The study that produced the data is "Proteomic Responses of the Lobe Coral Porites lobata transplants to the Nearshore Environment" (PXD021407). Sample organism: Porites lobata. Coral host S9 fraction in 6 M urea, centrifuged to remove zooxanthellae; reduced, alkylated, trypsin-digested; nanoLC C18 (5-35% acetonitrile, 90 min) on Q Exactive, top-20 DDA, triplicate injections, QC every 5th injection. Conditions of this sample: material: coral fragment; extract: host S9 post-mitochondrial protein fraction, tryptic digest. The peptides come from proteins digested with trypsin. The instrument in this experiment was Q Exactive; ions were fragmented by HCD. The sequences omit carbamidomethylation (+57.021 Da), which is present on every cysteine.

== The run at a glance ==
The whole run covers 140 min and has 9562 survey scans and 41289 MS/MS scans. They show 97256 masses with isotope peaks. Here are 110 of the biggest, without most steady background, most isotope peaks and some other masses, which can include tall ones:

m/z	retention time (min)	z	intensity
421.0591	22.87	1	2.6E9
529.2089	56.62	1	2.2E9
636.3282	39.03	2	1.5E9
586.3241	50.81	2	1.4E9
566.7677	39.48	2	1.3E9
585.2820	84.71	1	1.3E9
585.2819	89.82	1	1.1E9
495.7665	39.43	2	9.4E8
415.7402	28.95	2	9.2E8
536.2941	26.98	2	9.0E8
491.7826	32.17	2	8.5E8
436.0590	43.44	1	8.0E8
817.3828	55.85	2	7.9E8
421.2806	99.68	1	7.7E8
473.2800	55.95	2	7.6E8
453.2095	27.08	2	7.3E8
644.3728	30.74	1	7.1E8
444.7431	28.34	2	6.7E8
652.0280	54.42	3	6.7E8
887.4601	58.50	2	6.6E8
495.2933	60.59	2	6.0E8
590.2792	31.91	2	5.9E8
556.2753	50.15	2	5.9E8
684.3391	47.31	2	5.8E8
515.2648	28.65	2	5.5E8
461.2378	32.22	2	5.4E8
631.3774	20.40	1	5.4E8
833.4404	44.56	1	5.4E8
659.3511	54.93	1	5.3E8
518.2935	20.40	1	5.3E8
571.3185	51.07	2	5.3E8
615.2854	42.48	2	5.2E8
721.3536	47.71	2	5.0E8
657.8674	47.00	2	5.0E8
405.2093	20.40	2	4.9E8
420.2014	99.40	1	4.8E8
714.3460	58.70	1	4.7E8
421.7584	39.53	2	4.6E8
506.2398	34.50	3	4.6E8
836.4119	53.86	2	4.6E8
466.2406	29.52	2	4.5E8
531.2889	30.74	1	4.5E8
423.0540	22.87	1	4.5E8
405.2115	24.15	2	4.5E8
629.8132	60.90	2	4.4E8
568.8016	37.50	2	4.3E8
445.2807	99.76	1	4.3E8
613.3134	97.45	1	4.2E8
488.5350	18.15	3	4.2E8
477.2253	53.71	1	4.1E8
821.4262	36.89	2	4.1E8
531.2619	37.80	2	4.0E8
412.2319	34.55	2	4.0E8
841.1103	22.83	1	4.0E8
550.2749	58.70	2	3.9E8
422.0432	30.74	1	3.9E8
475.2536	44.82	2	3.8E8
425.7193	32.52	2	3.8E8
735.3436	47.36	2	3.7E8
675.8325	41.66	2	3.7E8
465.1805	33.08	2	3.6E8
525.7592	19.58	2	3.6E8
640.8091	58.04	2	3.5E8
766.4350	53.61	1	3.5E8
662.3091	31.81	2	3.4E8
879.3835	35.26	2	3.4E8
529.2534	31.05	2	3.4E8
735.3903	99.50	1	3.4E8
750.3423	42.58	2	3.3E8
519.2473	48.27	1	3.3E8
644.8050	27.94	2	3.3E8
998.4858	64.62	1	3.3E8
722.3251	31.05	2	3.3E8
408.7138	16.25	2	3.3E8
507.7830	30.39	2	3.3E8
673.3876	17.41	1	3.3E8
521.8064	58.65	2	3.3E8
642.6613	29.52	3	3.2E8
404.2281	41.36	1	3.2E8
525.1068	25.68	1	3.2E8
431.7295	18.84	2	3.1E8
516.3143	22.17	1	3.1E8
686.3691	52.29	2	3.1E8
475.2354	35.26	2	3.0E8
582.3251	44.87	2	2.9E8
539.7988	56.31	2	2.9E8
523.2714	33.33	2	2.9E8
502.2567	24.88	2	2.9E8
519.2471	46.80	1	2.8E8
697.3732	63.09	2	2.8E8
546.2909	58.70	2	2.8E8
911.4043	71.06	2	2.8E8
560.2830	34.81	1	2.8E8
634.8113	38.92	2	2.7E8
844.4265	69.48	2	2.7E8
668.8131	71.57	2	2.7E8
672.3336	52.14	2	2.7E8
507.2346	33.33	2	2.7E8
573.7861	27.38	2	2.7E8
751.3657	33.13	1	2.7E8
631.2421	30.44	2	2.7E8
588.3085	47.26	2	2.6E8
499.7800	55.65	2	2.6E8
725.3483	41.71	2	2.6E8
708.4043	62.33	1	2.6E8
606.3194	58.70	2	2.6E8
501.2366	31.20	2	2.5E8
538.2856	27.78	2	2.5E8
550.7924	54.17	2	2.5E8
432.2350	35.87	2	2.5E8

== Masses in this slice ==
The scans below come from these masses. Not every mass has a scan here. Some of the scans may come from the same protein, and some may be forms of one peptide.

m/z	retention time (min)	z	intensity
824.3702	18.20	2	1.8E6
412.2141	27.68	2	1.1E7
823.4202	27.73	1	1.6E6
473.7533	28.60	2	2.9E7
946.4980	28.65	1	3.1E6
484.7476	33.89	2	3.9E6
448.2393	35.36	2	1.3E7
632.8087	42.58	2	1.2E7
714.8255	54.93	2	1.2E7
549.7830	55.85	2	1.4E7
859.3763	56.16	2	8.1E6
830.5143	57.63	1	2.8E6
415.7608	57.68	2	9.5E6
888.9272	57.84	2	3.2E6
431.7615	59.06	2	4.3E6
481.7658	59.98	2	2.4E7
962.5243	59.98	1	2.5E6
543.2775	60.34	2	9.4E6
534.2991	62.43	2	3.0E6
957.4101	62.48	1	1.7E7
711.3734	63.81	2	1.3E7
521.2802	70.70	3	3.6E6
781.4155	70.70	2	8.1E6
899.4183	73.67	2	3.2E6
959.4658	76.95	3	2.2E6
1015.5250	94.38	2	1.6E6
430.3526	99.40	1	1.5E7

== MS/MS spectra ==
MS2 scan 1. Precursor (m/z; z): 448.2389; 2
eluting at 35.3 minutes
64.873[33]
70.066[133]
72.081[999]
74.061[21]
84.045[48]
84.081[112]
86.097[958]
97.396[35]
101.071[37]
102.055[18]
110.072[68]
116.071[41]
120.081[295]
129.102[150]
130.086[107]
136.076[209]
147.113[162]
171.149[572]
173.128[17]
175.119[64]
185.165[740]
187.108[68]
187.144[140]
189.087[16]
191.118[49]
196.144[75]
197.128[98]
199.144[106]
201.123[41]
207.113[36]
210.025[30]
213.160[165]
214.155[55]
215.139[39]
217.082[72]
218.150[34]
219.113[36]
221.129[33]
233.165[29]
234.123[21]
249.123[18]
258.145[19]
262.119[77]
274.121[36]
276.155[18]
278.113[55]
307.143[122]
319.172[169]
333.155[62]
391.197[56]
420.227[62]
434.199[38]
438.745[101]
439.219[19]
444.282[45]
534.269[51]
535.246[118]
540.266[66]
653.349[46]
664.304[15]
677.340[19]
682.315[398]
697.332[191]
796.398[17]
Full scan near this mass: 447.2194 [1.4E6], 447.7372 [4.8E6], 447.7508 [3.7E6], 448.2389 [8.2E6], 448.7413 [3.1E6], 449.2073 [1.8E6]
Interpreted peaks: 147.11 is y1 +K, 307.14 is y2 +C, 420.23 is y3 +L, 534.27 is y4 +N, 697.33 is y5 +Y, 796.40 is y6 +V, 199.14 is b2 +VV, 129.10 is y1-H2O, 130.09 is y1-NH3, 171.15 is a2, 274.12 is internal LC, 278.11 is internal YN, 391.20 is internal YNL, 72.08 is immonium V, 84.08 is immonium K-NH3, 86.10 is immonium L/I, 136.08 is immonium Y
Best match: VVYNLCK, 99%

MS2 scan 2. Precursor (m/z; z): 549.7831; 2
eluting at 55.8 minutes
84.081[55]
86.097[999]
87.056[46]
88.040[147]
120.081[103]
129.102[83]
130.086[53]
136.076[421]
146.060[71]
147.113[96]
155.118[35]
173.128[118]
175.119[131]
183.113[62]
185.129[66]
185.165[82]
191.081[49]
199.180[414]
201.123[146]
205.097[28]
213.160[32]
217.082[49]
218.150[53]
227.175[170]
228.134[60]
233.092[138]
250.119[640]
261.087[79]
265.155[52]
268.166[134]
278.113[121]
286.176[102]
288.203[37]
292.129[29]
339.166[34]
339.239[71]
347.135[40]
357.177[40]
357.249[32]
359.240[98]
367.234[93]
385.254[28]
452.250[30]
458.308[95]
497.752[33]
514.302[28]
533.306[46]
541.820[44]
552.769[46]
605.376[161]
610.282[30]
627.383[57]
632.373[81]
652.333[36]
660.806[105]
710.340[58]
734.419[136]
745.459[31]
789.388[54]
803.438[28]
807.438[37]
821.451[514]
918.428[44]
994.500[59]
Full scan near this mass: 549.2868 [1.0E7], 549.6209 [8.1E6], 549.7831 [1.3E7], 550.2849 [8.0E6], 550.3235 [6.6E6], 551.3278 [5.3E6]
Interpreted peaks: 175.12 is y1 +R, 288.20 is y2 +L, 359.24 is y3 +A, 458.31 is y4 +V, 605.38 is y5 +F, 734.42 is y6 +E, 821.45 is y7 +S, 278.11 is b2 +NY, 803.44 is y7-H2O, 261.09 is b2-NH3, 347.14 is b3-H2O, 87.06 is a1, 250.12 is a2, 185.13 is internal AL, 217.08 is internal SE, 86.10 is immonium L/I, 120.08 is immonium F, 136.08 is immonium Y
Best match: NYSEFVALR, 99%

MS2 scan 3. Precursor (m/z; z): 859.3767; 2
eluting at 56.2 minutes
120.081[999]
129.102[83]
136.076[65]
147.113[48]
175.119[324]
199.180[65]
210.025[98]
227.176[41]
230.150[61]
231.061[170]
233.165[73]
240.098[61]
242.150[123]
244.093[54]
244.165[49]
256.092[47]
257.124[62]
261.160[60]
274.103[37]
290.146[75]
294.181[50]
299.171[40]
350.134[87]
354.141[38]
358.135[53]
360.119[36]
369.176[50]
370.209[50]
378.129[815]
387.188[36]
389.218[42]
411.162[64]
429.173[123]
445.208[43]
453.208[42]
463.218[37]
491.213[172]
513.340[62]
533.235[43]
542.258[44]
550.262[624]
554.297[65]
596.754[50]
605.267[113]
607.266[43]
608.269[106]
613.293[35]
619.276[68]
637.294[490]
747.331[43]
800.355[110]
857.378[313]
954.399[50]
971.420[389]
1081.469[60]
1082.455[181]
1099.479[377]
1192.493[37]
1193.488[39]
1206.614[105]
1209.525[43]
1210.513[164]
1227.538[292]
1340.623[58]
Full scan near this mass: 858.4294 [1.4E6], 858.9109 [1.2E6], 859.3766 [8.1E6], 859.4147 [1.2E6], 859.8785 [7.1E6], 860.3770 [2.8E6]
Interpreted peaks: 175.12 is y1 +R, 290.15 is y2 +D, 453.21 is y3 +Y, 550.26 is y4 +P, 637.29 is y5 +S, 800.36 is y6 +Y, 857.38 is y7 +G, 971.42 is y8 +N, 1099.48 is y9 +Q, 1227.54 is y10 +Q, 1340.62 is y11 +L, 231.06 is b2 +DD, 378.13 is b3 +F, 491.21 is b4 +L, 619.28 is b5 +Q, 747.33 is b6 +Q, 533.24 is y4-NH3, 954.40 is y8-NH3, 1082.46 is y9-NH3, 1209.53 is y10-H2O, 1210.51 is y10-NH3, 605.27 is y10-H2O++, 360.12 is b3-H2O, 350.13 is a3, 463.22 is a4, 233.17 is internal FL-CO, 242.15 is internal LQ, 257.12 is internal QQ, 261.16 is internal FL, 370.21 is internal LQQ, 389.22 is internal FLQ, 120.08 is immonium F, 136.08 is immonium Y
Best match: DDFLQQNGYSPYDR, 99%

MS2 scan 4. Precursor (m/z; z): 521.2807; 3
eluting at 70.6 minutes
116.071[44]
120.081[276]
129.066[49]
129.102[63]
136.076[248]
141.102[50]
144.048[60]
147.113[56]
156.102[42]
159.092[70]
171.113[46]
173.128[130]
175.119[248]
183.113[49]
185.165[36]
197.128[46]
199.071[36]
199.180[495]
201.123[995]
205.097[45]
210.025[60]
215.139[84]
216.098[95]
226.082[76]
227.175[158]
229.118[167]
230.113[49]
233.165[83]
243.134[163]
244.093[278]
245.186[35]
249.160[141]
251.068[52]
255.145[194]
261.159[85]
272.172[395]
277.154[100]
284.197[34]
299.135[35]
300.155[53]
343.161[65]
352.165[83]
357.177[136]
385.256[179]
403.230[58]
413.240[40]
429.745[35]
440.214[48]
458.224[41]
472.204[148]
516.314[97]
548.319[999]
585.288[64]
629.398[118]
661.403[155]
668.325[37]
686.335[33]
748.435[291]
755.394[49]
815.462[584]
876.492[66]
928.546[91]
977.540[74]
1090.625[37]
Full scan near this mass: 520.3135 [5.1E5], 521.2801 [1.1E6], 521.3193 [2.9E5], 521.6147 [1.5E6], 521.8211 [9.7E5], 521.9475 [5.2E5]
Interpreted peaks: 175.12 is y1 +R, 272.17 is y2 +P, 385.26 is y3 +I, 548.32 is y4 +Y, 661.40 is y5 +I, 748.44 is y6 +S, 876.49 is y7 +Q, 977.54 is y8 +T, 1090.63 is y9 +L, 229.12 is b2 +DI, 343.16 is b3 +N, 472.20 is b4 +E, 585.29 is b5 +L, 686.34 is b6 +T, 255.15 is y2-NH3, 429.75 is y7-H2O++, 668.33 is b6-H2O, 201.12 is a2, 197.13 is internal LT-H2O, 215.14 is internal LT, 216.10 is internal QS, 226.08 is internal NE-H2O, 230.11 is internal TQ, 243.13 is internal EL, 244.09 is internal NE, 249.16 is internal IY-CO, 277.15 is internal IY, 357.18 is internal INE, 458.22 is internal NELT, 136.08 is immonium Y
Best match: DINELTQSIYIPR, 99%
Probable second peptide in the scan: LLGELLLDR/2 at m/z 521.32, with 227.18 is b2, 284.20 is b3, 403.23 is y3, 413.24 is b4, 516.31 is y4, 629.40 is y5, 815.46 is y7, 928.55 is y8

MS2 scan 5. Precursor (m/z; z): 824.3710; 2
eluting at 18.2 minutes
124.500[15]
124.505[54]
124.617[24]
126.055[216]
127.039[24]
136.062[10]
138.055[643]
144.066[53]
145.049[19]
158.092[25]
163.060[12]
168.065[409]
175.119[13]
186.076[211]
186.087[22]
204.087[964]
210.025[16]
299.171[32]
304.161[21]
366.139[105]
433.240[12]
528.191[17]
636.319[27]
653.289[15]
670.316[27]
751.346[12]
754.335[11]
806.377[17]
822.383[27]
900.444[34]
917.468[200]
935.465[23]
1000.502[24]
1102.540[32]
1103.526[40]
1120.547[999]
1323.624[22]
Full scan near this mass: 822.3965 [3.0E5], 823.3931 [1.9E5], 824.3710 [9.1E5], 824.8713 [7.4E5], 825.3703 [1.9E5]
Interpreted peaks: 433.24 is y4, 186.09 is b2 +NA, 299.17 is b3 +L, 670.32 is b7, 653.29 is b7-NH3, 754.34 is b8-NH3, 158.09 is a2, 138.06 is HexNAc fragment oxonium, 144.07 is HexNAc fragment oxonium, 168.07 is HexNAc-2H2O oxonium, 186.08 is HexNAc-H2O oxonium, 204.09 is HexNAc oxonium, 366.14 is HexHexNAc oxonium, 528.19 is Hex2HexNAc oxonium, 917.47 is Y0, 1120.55 is Y1, 1323.62 is Y2
Best match: NALADN(+730.26)ATK, 90%

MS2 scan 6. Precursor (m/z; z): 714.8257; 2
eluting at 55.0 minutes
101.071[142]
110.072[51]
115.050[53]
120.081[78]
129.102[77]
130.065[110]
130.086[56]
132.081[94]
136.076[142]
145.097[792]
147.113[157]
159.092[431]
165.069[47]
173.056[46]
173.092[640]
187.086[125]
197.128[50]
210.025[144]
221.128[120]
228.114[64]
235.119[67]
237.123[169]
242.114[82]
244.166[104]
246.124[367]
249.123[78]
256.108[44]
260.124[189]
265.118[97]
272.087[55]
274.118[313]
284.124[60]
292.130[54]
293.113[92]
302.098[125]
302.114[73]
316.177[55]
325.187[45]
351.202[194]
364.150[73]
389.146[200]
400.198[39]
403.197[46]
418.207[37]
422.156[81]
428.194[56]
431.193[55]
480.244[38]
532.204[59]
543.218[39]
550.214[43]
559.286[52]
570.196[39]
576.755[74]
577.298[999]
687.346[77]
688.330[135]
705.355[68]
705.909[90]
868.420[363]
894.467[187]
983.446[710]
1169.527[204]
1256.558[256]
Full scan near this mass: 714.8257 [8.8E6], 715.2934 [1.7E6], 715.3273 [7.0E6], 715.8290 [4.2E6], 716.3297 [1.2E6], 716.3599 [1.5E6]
Interpreted peaks: 147.11 is y1 +K, 351.20 is y3 +GF, 480.24 is y4 +E, 577.30 is y5 +P, 705.36 is y6 +Q, 868.42 is y7 +Y, 983.45 is y8 +D, 1169.53 is y9 +W, 1256.56 is y10 +S, 173.09 is b2 +TA, 260.12 is b3 +S, 129.10 is y1-H2O, 130.09 is y1-NH3, 559.29 is y5-H2O, 687.35 is y6-H2O, 688.33 is y6-NH3, 576.76 is y9-NH3++, 242.11 is b3-H2O, 428.19 is b4-H2O, 543.22 is b5-H2O, 145.10 is a2, 246.12 is internal SW-CO, 256.11 is internal SW-H2O, 274.12 is internal SW, 284.12 is internal PEG, 292.13 is internal YQ, 302.11 is internal WD, 389.15 is internal SWD, 431.19 is internal PEGF, 101.07 is immonium Q, 120.08 is immonium F, 136.08 is immonium Y, 159.09 is immonium W
Best match: TASWDYQPEGFK, 99%

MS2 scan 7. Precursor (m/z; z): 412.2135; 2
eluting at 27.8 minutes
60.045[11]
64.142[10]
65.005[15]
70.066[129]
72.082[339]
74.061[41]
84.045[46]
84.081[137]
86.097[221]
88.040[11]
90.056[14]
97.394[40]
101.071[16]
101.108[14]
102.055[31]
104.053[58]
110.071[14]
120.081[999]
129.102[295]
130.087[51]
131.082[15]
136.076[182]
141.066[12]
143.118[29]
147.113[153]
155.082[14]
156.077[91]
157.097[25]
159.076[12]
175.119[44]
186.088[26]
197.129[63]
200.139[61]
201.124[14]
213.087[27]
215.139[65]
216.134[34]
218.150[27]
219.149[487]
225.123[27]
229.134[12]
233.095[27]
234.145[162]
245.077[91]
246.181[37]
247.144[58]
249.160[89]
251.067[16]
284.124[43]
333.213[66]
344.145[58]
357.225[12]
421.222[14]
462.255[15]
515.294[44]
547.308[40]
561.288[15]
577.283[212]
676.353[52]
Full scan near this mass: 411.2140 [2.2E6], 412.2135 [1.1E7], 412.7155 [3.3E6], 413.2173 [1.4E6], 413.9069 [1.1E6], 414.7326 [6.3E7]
Interpreted peaks: 147.11 is y1 +K, 234.15 is y2 +S, 333.21 is y3 +V, 462.26 is y4 +E, 577.28 is y5 +D, 676.35 is y6 +V, 247.14 is b2 +FV, 129.10 is y1-H2O, 130.09 is y1-NH3, 216.13 is y2-H2O, 229.13 is b2-H2O, 219.15 is a2, 245.08 is internal DE, 344.15 is internal VDE, 60.05 is immonium S, 72.08 is immonium V, 84.05 is immonium E-H2O, 84.08 is immonium K-NH3, 88.04 is immonium D, 101.11 is immonium K, 102.06 is immonium E, 120.08 is immonium F
Best match: FVDEVSK, 99%

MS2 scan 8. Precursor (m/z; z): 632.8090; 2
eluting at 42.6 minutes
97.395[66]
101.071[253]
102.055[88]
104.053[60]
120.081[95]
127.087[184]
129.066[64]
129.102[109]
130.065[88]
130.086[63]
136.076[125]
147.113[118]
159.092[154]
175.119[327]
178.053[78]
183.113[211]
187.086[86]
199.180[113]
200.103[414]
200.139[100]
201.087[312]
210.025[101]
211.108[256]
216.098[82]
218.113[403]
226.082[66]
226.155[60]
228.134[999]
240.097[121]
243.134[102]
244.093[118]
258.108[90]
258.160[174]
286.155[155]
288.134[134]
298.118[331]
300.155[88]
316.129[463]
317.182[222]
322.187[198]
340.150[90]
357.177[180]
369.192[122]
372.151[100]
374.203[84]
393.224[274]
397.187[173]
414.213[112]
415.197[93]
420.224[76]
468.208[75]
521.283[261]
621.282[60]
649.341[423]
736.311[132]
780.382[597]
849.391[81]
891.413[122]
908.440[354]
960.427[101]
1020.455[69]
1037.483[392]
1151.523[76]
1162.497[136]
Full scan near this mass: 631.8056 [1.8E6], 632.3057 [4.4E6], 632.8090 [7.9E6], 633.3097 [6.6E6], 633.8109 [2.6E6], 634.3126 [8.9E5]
Interpreted peaks: 175.12 is y1 +R, 322.19 is y2 +F, 393.22 is y3 +A, 521.28 is y4 +Q, 649.34 is y5 +Q, 780.38 is y6 +M, 908.44 is y7 +Q, 1037.48 is y8 +E, 1151.52 is y9 +N, 228.13 is b2 +LN, 357.18 is b3 +E, 891.41 is y7-NH3, 1020.46 is y8-NH3, 211.11 is b2-NH3, 340.15 is b3-NH3, 468.21 is b4-NH3, 200.14 is a2, 200.10 is internal QA, 216.10 is internal NE-CO, 226.08 is internal NE-H2O, 240.10 is internal EQ-H2O, 244.09 is internal NE, 258.11 is internal EQ, 372.15 is internal NEQ, 101.07 is immonium Q, 102.06 is immonium E, 104.05 is immonium M, 120.08 is immonium F
Best match: LNEQMQQAFR, 99%

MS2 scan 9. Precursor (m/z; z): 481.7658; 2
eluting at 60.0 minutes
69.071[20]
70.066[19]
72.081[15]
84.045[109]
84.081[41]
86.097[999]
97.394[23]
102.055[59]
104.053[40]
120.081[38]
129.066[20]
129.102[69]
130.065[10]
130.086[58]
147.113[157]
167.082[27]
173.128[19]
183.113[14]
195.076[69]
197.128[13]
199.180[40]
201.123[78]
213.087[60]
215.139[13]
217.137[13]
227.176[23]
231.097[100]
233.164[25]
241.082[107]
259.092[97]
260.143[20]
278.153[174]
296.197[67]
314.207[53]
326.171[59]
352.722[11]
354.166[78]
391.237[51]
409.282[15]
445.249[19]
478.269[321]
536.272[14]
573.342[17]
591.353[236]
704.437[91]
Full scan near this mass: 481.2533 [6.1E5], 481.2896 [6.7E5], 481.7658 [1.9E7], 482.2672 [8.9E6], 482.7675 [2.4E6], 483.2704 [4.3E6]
Interpreted peaks: 147.11 is y1 +K, 278.15 is y2 +M, 391.24 is y3 +L, 478.27 is y4 +S, 591.35 is y5 +L, 704.44 is y6 +I, 352.72 is y6++, 259.09 is b2 +EE, 129.10 is y1-H2O, 130.09 is y1-NH3, 260.14 is y2-H2O, 573.34 is y5-H2O, 241.08 is b2-H2O, 354.17 is b3-H2O, 102.06 is a1, 231.10 is a2, 173.13 is internal LS-CO, 183.11 is internal LS-H2O, 199.18 is internal IL-CO, 201.12 is internal LS, 227.18 is internal IL, 296.20 is internal ILS-H2O, 314.21 is internal ILS, 445.25 is internal LSLM, 84.05 is immonium E-H2O, 84.08 is immonium K-NH3, 86.10 is immonium L/I, 104.05 is immonium M
Best match: EEILSLMK, 99%

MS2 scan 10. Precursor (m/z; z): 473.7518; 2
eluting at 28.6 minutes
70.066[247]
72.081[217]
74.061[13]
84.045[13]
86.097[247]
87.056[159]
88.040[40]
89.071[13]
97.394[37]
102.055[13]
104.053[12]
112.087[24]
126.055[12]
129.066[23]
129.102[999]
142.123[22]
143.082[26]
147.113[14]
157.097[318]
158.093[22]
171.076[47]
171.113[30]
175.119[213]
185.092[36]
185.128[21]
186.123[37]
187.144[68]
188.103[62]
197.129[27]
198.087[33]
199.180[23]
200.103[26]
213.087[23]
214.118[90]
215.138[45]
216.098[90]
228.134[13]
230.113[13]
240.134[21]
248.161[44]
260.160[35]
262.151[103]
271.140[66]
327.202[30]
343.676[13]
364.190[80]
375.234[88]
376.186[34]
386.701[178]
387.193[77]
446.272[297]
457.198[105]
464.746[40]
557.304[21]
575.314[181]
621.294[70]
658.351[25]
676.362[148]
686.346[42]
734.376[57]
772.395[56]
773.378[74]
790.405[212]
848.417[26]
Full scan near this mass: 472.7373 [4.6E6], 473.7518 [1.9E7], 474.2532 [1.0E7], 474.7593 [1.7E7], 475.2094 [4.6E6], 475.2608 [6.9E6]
Interpreted peaks: 175.12 is y1 +R, 262.15 is y2 +S, 375.23 is y3 +L, 446.27 is y4 +A, 575.31 is y5 +E, 676.36 is y6 +T, 790.41 is y7 +N, 157.10 is b2 +GV, 271.14 is b3 +N, 158.09 is y1-NH3, 557.30 is y5-H2O, 658.35 is y6-H2O, 773.38 is y7-NH3, 386.70 is y7-H2O++, 387.19 is y7-NH3++, 129.10 is a2, 464.75 is precursor-H2O++, 185.13 is internal AL, 186.12 is internal VN-CO, 188.10 is internal NT-CO, 198.09 is internal NT-H2O, 214.12 is internal VN, 216.10 is internal NT, 72.08 is immonium V, 74.06 is immonium T, 84.05 is immonium E-H2O, 86.10 is immonium L/I, 87.06 is immonium N, 102.06 is immonium E, 112.09 is immonium R-NH3
Best match: GVNTEALSR, 99%

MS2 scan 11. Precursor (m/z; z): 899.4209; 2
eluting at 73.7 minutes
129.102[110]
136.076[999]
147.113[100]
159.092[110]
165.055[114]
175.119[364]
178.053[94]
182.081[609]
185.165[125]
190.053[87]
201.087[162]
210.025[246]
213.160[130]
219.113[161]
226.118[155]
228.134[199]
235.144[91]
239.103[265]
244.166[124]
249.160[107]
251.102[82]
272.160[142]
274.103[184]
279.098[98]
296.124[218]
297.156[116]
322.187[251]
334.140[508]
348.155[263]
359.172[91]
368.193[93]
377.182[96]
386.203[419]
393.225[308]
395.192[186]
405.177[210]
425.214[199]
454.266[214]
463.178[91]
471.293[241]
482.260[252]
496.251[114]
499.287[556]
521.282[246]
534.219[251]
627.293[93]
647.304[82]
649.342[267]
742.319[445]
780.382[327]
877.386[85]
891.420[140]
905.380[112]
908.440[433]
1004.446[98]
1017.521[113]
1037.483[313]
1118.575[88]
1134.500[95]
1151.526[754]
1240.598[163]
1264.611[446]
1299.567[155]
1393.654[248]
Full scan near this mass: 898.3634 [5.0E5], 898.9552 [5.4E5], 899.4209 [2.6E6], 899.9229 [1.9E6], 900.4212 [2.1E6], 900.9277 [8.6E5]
Against scan 8, the neutral mass is about 533.22 Da heavier. Recurring here: scan 8's y2, y3, y4, y5, y6, y7, y8 and y9.
Interpreted peaks: 175.12 is y1 +R, 322.19 is y2 +F, 393.23 is y3 +A, 521.28 is y4 +Q, 649.34 is y5 +Q, 780.38 is y6 +M, 908.44 is y7 +Q, 1037.48 is y8 +E, 1151.53 is y9 +N, 1264.61 is y10 +L, 1393.65 is y11 +E, 334.14 is b3 +ADF, 405.18 is b4 +A, 534.22 is b5 +E, 647.30 is b6 +L, 891.42 is y7-NH3, 1134.50 is y9-NH3, 377.18 is a4, 348.16 is internal FAE
Best match: ADFAELNEQMQQAFR, 90%

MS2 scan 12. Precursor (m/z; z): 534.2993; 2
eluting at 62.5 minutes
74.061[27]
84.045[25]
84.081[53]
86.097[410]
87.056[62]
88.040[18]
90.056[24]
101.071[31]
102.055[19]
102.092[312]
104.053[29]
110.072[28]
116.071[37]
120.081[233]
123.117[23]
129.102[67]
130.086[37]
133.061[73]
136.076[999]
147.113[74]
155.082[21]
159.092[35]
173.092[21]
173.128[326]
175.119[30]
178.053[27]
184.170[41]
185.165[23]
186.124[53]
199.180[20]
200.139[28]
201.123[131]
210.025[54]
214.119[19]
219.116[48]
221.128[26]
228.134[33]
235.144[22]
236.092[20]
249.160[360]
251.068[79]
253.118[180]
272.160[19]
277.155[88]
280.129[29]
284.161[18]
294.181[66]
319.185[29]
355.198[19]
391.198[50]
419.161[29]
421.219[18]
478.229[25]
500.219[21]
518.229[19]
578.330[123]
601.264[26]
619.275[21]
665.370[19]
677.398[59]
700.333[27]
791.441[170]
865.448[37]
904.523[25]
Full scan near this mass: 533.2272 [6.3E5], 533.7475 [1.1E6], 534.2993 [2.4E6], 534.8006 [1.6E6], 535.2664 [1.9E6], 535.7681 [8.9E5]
Interpreted peaks: 147.11 is y1 +K, 294.18 is y2 +F, 578.33 is y6, 677.40 is y7 +V, 791.44 is y8 +N, 904.52 is y9 +L, 277.16 is b2 +YL, 391.20 is b3 +N, 129.10 is y1-H2O, 130.09 is y1-NH3, 249.16 is a2, 186.12 is internal NV-CO, 200.14 is internal LN-CO, 214.12 is internal NV, 228.13 is internal LN, 84.08 is immonium K-NH3, 86.10 is immonium L/I, 87.06 is immonium N, 120.08 is immonium F, 136.08 is immonium Y
Best match: YLNVGGGLFK, 99%

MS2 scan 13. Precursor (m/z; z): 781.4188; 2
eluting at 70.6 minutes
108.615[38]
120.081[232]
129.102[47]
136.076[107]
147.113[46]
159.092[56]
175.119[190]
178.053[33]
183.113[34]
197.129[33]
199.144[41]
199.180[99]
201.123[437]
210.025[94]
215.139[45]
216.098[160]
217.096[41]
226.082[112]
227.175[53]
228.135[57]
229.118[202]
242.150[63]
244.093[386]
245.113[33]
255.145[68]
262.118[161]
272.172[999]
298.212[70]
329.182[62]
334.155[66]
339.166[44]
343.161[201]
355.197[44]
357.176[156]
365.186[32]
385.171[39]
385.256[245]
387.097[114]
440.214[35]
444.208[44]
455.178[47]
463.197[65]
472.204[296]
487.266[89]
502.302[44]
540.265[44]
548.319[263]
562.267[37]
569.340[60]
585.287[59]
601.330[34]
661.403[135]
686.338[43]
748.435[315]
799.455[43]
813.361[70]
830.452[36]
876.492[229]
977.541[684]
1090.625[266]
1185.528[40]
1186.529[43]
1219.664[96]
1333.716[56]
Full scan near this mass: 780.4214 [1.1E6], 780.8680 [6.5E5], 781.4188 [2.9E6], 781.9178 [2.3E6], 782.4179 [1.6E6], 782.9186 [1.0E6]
Same neutral mass as scan 4, at another charge and at about the same time. Shared peaks include that scan's y2, y3, y4, y5, y6, y7, y8 and y9.
Interpreted peaks: 175.12 is y1 +R, 272.17 is y2 +P, 385.26 is y3 +I, 548.32 is y4 +Y, 661.40 is y5 +I, 748.44 is y6 +S, 876.49 is y7 +Q, 977.54 is y8 +T, 1090.63 is y9 +L, 1219.66 is y10 +E, 1333.72 is y11 +N, 229.12 is b2 +DI, 343.16 is b3 +N, 472.20 is b4 +E, 585.29 is b5 +L, 686.34 is b6 +T, 255.15 is y2-NH3, 601.33 is y10-H2O++, 455.18 is b4-NH3, 201.12 is a2, 444.21 is a4, 197.13 is internal LT-H2O, 215.14 is internal LT, 216.10 is internal QS, 226.08 is internal NE-H2O, 228.14 is internal IN, 244.09 is internal NE, 329.18 is internal QSI, 339.17 is internal INE-H2O, 357.18 is internal INE, 136.08 is immonium Y
Best match: DINELTQSIYIPR, 99%

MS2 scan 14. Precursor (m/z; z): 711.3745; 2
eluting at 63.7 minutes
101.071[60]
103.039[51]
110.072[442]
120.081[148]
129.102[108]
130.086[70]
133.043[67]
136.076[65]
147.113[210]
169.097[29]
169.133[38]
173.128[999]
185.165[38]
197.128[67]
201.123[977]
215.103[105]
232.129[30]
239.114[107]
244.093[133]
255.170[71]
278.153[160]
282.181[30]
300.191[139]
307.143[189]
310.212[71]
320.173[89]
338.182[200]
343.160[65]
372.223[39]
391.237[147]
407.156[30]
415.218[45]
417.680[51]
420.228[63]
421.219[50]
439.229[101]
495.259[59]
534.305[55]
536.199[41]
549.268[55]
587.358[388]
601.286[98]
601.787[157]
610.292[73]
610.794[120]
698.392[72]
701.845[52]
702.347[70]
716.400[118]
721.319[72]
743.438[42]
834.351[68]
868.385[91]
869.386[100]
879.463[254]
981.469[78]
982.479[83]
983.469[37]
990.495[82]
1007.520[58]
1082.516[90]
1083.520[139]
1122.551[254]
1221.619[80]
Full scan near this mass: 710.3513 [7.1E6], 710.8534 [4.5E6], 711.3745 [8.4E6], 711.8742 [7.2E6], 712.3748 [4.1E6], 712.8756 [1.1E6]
Interpreted peaks: 147.11 is y1 +K, 278.15 is y2 +M, 391.24 is y3 +I, 587.36 is y5 +PV, 716.40 is y6 +E, 879.46 is y7 +Y, 1007.52 is y8 +Q, 1122.55 is y9 +D, 1221.62 is y10 +V, 201.12 is b2 +SL, 300.19 is b3 +V, 415.22 is b4 +D, 129.10 is y1-H2O, 130.09 is y1-NH3, 698.39 is y6-H2O, 990.50 is y8-NH3, 495.26 is y8-H2O++, 282.18 is b3-H2O, 173.13 is a2, 169.13 is internal PV-CO, 197.13 is internal PV, 215.10 is internal VD, 244.09 is internal DQ, 310.21 is internal PVI, 343.16 is internal VDQ, 407.16 is internal DQY, 536.20 is internal DQYE, 101.07 is immonium Q, 136.08 is immonium Y
Best match: SLVDQYEPVIMK, 99%
Probable second peptide in the scan: SLHTLFGDELCK/2 at m/z 710.35, with 307.14 is y2, 338.18 is b3, 420.23 is y3, 439.23 is b4, 549.27 is y4, 721.32 is y6, 868.39 is y7, 981.47 is y8, 1082.52 is y9

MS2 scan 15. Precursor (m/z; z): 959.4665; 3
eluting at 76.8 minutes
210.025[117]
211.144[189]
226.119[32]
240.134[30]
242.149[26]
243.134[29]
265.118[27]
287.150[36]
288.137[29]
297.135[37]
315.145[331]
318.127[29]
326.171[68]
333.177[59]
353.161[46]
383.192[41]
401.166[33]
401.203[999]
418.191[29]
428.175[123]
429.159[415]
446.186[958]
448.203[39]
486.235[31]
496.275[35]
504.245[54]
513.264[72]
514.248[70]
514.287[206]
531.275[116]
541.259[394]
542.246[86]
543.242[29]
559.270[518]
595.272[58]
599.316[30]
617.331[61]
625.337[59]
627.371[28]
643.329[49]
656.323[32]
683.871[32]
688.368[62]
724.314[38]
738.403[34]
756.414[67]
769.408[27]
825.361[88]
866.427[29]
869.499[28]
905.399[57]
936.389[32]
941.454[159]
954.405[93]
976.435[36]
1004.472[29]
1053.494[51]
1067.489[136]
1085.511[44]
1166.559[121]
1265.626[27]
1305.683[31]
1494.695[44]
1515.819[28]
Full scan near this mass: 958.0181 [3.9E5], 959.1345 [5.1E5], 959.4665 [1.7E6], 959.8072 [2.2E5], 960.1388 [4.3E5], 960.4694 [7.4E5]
Interpreted peaks: 333.18 is y3 +GEK, 448.20 is y4 +D, 595.27 is y5 +F, 724.31 is y6 +E, 825.36 is y7 +T, 954.41 is y8 +E, 1067.49 is y9 +L, 1166.56 is y10 +V, 1265.63 is y11 +V, 1494.70 is y13 +ND, 1085.51 is y20++, 936.39 is y8-H2O, 240.13 is b3-H2O, 504.25 is b5-H2O, 617.33 is b6-H2O, 688.37 is b7-H2O
Best match: GTVTYIAPAGSYTVNDVVLETEFDGEK with an M+1 precursor, 90%

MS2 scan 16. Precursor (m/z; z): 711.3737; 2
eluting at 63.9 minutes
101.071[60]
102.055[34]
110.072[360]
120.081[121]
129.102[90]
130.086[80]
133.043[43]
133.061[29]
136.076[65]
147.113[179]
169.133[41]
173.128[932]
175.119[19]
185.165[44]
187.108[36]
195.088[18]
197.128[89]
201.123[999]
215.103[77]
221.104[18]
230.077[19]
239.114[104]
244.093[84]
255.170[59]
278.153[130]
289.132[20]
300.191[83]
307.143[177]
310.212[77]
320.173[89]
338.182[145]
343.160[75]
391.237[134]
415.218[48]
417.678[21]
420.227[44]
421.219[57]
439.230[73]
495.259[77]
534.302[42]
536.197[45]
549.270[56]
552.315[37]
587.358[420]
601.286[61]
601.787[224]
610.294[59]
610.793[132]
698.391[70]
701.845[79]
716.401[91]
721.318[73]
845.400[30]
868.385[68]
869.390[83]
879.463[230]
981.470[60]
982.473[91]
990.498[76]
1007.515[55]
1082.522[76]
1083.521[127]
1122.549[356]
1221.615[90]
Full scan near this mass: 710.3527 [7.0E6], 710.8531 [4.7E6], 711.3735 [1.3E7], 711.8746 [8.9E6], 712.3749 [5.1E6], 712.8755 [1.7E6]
The same precursor as scan 14 and at about the same time. Recurring here: that scan's y2, y3, y5, y6, y7, y8, y9 and y10.
Interpreted peaks: 147.11 is y1 +K, 278.15 is y2 +M, 391.24 is y3 +I, 587.36 is y5 +PV, 716.40 is y6 +E, 879.46 is y7 +Y, 1007.52 is y8 +Q, 1122.55 is y9 +D, 1221.62 is y10 +V, 201.12 is b2 +SL, 300.19 is b3 +V, 415.22 is b4 +D, 129.10 is y1-H2O, 130.09 is y1-NH3, 698.39 is y6-H2O, 990.50 is y8-NH3, 495.26 is y8-H2O++, 173.13 is a2, 169.13 is internal PV-CO, 187.11 is internal VD-CO, 197.13 is internal PV, 215.10 is internal VD, 244.09 is internal DQ, 310.21 is internal PVI, 343.16 is internal VDQ, 536.20 is internal DQYE, 101.07 is immonium Q, 102.06 is immonium E, 136.08 is immonium Y
Best match: SLVDQYEPVIMK, 99%
Probable second peptide in the scan: SLHTLFGDELCK/2 at m/z 710.35, with 307.14 is y2, 338.18 is b3, 420.23 is y3, 439.23 is b4, 549.27 is y4, 552.32 is b5, 721.32 is y6, 868.39 is y7, 981.47 is y8, 1082.52 is y9

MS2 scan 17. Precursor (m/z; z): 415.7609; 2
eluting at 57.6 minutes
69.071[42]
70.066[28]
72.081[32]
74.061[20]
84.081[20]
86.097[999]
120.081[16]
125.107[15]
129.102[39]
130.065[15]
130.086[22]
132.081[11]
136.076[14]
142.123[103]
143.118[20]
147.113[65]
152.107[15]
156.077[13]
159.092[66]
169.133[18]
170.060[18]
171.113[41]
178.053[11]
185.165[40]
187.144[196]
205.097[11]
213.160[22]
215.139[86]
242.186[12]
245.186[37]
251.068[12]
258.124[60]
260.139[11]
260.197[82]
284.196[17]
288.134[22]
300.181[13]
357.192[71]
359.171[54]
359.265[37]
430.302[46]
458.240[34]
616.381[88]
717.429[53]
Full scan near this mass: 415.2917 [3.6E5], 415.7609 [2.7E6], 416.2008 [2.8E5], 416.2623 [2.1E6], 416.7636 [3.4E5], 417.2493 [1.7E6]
Interpreted peaks: 147.11 is y1 +K, 260.20 is y2 +I, 359.27 is y3 +V, 430.30 is y4 +A, 616.38 is y5 +W, 717.43 is y6 +T, 215.14 is b2 +IT, 129.10 is y1-H2O, 130.09 is y1-NH3, 242.19 is y2-H2O, 300.18 is y5-NH3++, 187.14 is a2, 143.12 is internal AV-CO, 171.11 is internal AV, 185.17 is internal VI-CO, 213.16 is internal VI, 258.12 is internal WA, 260.14 is internal TW-CO, 284.20 is internal AVI, 288.13 is internal TW, 357.19 is internal WAV, 359.17 is internal TWA, 458.24 is internal TWAV, 72.08 is immonium V, 74.06 is immonium T, 84.08 is immonium K-NH3, 86.10 is immonium L/I, 159.09 is immonium W
Best match: ITWAVIK, 99%

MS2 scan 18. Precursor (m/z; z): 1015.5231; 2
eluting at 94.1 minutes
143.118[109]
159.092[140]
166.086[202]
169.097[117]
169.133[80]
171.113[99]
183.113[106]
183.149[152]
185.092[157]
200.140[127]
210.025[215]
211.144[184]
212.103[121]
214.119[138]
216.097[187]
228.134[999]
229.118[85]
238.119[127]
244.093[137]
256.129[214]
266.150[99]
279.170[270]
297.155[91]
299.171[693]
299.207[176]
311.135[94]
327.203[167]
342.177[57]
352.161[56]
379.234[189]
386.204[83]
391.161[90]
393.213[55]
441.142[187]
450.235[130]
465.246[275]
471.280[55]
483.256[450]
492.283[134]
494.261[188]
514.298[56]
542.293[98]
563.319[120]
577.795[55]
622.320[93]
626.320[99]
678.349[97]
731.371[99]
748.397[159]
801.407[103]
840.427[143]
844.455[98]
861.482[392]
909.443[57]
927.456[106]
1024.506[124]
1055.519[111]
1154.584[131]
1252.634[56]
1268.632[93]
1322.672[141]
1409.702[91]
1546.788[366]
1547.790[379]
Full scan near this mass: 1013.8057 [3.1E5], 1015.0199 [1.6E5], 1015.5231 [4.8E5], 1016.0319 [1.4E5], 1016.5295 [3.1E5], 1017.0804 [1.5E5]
Interpreted peaks: none
Best match: not identified

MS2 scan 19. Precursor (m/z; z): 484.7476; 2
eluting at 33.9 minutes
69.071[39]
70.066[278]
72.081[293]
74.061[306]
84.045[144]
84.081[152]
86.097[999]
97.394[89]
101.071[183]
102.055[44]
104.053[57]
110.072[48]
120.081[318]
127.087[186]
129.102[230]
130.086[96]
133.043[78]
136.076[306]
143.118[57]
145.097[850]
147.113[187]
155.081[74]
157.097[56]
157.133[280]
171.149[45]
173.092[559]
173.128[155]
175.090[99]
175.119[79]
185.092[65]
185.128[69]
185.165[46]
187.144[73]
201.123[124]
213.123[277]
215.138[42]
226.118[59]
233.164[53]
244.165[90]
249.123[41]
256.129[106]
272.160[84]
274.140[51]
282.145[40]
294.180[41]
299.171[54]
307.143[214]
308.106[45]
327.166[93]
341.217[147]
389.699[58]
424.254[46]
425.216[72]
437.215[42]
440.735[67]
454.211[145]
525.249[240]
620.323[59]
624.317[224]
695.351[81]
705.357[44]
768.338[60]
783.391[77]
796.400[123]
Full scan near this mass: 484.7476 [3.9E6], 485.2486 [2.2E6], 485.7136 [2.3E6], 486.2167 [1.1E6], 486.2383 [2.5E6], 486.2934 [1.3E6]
Interpreted peaks: 147.11 is y1 +K, 307.14 is y2 +C, 454.21 is y3 +F, 525.25 is y4 +A, 624.32 is y5 +V, 695.35 is y6 +A, 796.40 is y7 +T, 173.09 is b2 +TA, 274.14 is b3 +T, 129.10 is y1-H2O, 130.09 is y1-NH3, 389.70 is y7-H2O++, 425.22 is y8-H2O++, 155.08 is b2-H2O, 256.13 is b3-H2O, 327.17 is b4-H2O, 74.06 is a1, 145.10 is a2, 272.16 is internal TAV, 308.11 is internal FC, 72.08 is immonium V, 84.08 is immonium K-NH3, 120.08 is immonium F, 133.04 is immonium C(cam)
Best match: TATAVAFCK, 99%

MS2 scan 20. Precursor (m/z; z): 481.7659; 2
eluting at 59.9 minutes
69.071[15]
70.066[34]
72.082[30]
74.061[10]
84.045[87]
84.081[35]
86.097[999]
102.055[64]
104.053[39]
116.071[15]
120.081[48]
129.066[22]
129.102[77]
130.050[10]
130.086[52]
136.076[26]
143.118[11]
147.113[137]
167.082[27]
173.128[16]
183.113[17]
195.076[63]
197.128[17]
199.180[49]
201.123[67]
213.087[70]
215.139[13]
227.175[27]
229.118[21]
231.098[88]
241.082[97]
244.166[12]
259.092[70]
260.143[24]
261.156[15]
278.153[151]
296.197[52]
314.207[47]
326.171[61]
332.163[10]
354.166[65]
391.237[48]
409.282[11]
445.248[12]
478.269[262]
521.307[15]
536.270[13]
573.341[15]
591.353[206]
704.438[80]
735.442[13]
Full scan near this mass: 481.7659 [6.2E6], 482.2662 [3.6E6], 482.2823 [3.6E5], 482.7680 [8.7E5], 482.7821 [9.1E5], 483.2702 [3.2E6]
The same precursor as scan 9 and at about the same time. Recurring here: scan 9's b2, y1, y2, y3, y4, y5 and y6.
Interpreted peaks: 147.11 is y1 +K, 278.15 is y2 +M, 391.24 is y3 +L, 478.27 is y4 +S, 591.35 is y5 +L, 704.44 is y6 +I, 259.09 is b2 +EE, 129.10 is y1-H2O, 130.09 is y1-NH3, 260.14 is y2-H2O, 573.34 is y5-H2O, 241.08 is b2-H2O, 354.17 is b3-H2O, 102.06 is a1, 231.10 is a2, 173.13 is internal LS-CO, 183.11 is internal LS-H2O, 199.18 is internal IL-CO, 201.12 is internal LS, 227.18 is internal IL, 296.20 is internal ILS-H2O, 314.21 is internal ILS, 332.16 is internal SLM, 445.25 is internal LSLM, 84.05 is immonium E-H2O, 84.08 is immonium K-NH3, 86.10 is immonium L/I, 104.05 is immonium M
Best match: EEILSLMK, 99%

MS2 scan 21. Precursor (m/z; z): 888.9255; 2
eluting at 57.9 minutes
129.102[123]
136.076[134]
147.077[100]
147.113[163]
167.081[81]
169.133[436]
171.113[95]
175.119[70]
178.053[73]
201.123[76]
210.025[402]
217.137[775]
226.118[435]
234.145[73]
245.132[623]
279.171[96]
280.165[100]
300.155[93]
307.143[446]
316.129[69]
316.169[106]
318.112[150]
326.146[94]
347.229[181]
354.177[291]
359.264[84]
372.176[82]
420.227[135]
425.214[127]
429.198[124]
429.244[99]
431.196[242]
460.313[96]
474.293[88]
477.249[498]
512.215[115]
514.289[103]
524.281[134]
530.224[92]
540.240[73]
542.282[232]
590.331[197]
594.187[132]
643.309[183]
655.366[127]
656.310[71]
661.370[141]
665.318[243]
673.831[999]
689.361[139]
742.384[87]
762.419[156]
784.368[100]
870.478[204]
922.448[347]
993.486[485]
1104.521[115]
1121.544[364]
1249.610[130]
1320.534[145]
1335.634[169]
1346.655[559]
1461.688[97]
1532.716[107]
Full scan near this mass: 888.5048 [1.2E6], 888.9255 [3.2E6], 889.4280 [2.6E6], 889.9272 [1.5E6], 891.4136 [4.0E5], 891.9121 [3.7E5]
Interpreted peaks: 147.11 is y1 +K, 307.14 is y2 +C, 420.23 is y3 +L, 477.25 is y4 +G, 590.33 is y5 +L, 661.37 is y6 +A, 762.42 is y7 +T, 922.45 is y8 +C, 993.49 is y9 +A, 1121.54 is y10 +Q, 1249.61 is y11 +Q, 1346.66 is y12 +P, 673.83 is y12++, 1461.69 is y13 +D, 1532.72 is y14 +A, 245.13 is b2 +LM, 316.17 is b3 +A, 431.20 is b4 +D, 656.31 is b6 +PQ, 784.37 is b7 +Q, 129.10 is y1-H2O, 1104.52 is y10-NH3, 665.32 is y12-NH3++, 217.14 is a2, 171.11 is internal LG, 226.12 is internal PQ, 318.11 is internal MAD, 354.18 is internal PQQ, 425.21 is internal PQQA
Best match: LMADPQQACTALGLCK, 99%

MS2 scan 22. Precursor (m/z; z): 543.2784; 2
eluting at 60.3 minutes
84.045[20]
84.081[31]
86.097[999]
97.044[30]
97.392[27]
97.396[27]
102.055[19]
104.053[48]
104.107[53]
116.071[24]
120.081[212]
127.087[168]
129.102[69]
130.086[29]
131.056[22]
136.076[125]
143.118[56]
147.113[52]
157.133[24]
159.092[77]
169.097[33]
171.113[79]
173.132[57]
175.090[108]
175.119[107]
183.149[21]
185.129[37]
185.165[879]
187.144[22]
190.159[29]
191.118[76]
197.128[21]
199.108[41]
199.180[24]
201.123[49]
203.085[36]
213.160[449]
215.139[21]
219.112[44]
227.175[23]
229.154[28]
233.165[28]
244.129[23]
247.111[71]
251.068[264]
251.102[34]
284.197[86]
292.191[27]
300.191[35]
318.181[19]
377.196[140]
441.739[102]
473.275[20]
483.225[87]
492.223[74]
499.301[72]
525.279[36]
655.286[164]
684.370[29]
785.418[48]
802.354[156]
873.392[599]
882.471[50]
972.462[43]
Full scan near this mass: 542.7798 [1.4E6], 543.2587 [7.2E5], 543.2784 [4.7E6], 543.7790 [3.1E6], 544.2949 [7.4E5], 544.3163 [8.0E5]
Interpreted peaks: 175.12 is y1 +R, 377.20 is y3 +MA, 492.22 is y4 +D, 655.29 is y5 +Y, 802.35 is y6 +F, 873.39 is y7 +A, 972.46 is y8 +V, 213.16 is b2 +IV, 284.20 is b3 +A, 185.17 is a2, 143.12 is internal VA-CO, 171.11 is internal VA, 175.09 is internal MA-CO, 191.12 is internal AF-CO, 203.09 is internal MA, 219.11 is internal AF, 318.18 is internal VAF, 86.10 is immonium L/I, 104.05 is immonium M, 120.08 is immonium F, 136.08 is immonium Y
Best match: IVAFYDMAR, 99%

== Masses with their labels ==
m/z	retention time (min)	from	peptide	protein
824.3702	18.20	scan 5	NALADN(+730.26)ATK	Prosaposin (A0ABN8MRT2)
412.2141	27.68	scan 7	FVDEVSK	Small ribosomal subunit protein uS9 (A0ABN8R8L2)
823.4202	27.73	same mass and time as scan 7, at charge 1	FVDEVSK	Small ribosomal subunit protein uS9 (A0ABN8R8L2)
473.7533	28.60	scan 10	GVNTEALSR	H(+)-transporting two-sector ATPase (A0ABN8NDQ8)
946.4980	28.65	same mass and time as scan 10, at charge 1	GVNTEALSR	H(+)-transporting two-sector ATPase (A0ABN8NDQ8)
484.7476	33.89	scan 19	TATAVAFCK	Small ribosomal subunit protein uS9 (A0ABN8R8L2)
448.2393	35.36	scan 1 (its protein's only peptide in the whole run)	VVYNLCK	ShKT domain-containing protein (A0ABN8Q3C4) (rests on one peptide)
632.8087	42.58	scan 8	LNEQMQQAFR	H(+)-transporting two-sector ATPase (A0ABN8NDQ8)
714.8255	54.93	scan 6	TASWDYQPEGFK	H(+)-transporting two-sector ATPase (A0ABN8NDQ8)
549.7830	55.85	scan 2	NYSEFVALR	H(+)-transporting two-sector ATPase (A0ABN8NDQ8)
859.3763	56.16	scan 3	DDFLQQNGYSPYDR	H(+)-transporting two-sector ATPase (A0ABN8NDQ8)
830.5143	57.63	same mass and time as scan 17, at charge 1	ITWAVIK	H(+)-transporting two-sector ATPase (A0ABN8NDQ8)
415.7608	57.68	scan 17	ITWAVIK	H(+)-transporting two-sector ATPase (A0ABN8NDQ8)
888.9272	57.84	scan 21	LMADPQQACTALGLCK	Prosaposin (A0ABN8MRT2)
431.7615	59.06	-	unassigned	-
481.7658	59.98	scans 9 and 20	EEILSLMK	Prosaposin (A0ABN8MRT2)
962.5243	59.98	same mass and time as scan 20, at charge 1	EEILSLMK	Prosaposin (A0ABN8MRT2)
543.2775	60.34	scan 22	IVAFYDMAR	H(+)-transporting two-sector ATPase (A0ABN8NDQ8)
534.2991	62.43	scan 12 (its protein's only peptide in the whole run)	YLNVGGGLFK	Uncharacterized protein (A0ABN8QIB5) (rests on one peptide)
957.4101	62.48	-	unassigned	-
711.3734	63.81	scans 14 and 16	SLVDQYEPVIMK	Prosaposin (A0ABN8MRT2)
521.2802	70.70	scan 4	DINELTQSIYIPR	H(+)-transporting two-sector ATPase (A0ABN8NDQ8)
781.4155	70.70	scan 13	DINELTQSIYIPR	H(+)-transporting two-sector ATPase (A0ABN8NDQ8)
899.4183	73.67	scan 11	ADFAELNEQMQQAFR	H(+)-transporting two-sector ATPase (A0ABN8NDQ8)
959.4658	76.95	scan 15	GTVTYIAPAGSYTVNDVVLETEFDGEK with an M+1 precursor	H(+)-transporting two-sector ATPase (A0ABN8NDQ8)
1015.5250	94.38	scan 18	unassigned	-
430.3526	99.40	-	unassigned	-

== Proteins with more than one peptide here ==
- Scans 2, 3, 4, 6, 8, 10, 11, 13, 15, 17 and 22: 10 peptides of H(+)-transporting two-sector ATPase (PLOB_00013725, A0ABN8NDQ8). These scans cover residues 109-142, 174-200, 468-476, 520-533, 547-555, 568-574 and 602-616 of its 620 residues.
- Scans 5, 9, 14, 16, 20 and 21: 4 peptides of Prosaposin (PLOB_00025378, A0ABN8MRT2). These scans cover residues 101-112, 117-132 and 283-299 of its 385 residues.
- Scans 7 and 19: 2 peptides of Small ribosomal subunit protein uS9 (PLOB_00014701, A0ABN8R8L2). These scans cover residues 27-35 and 108-114 of its 155 residues.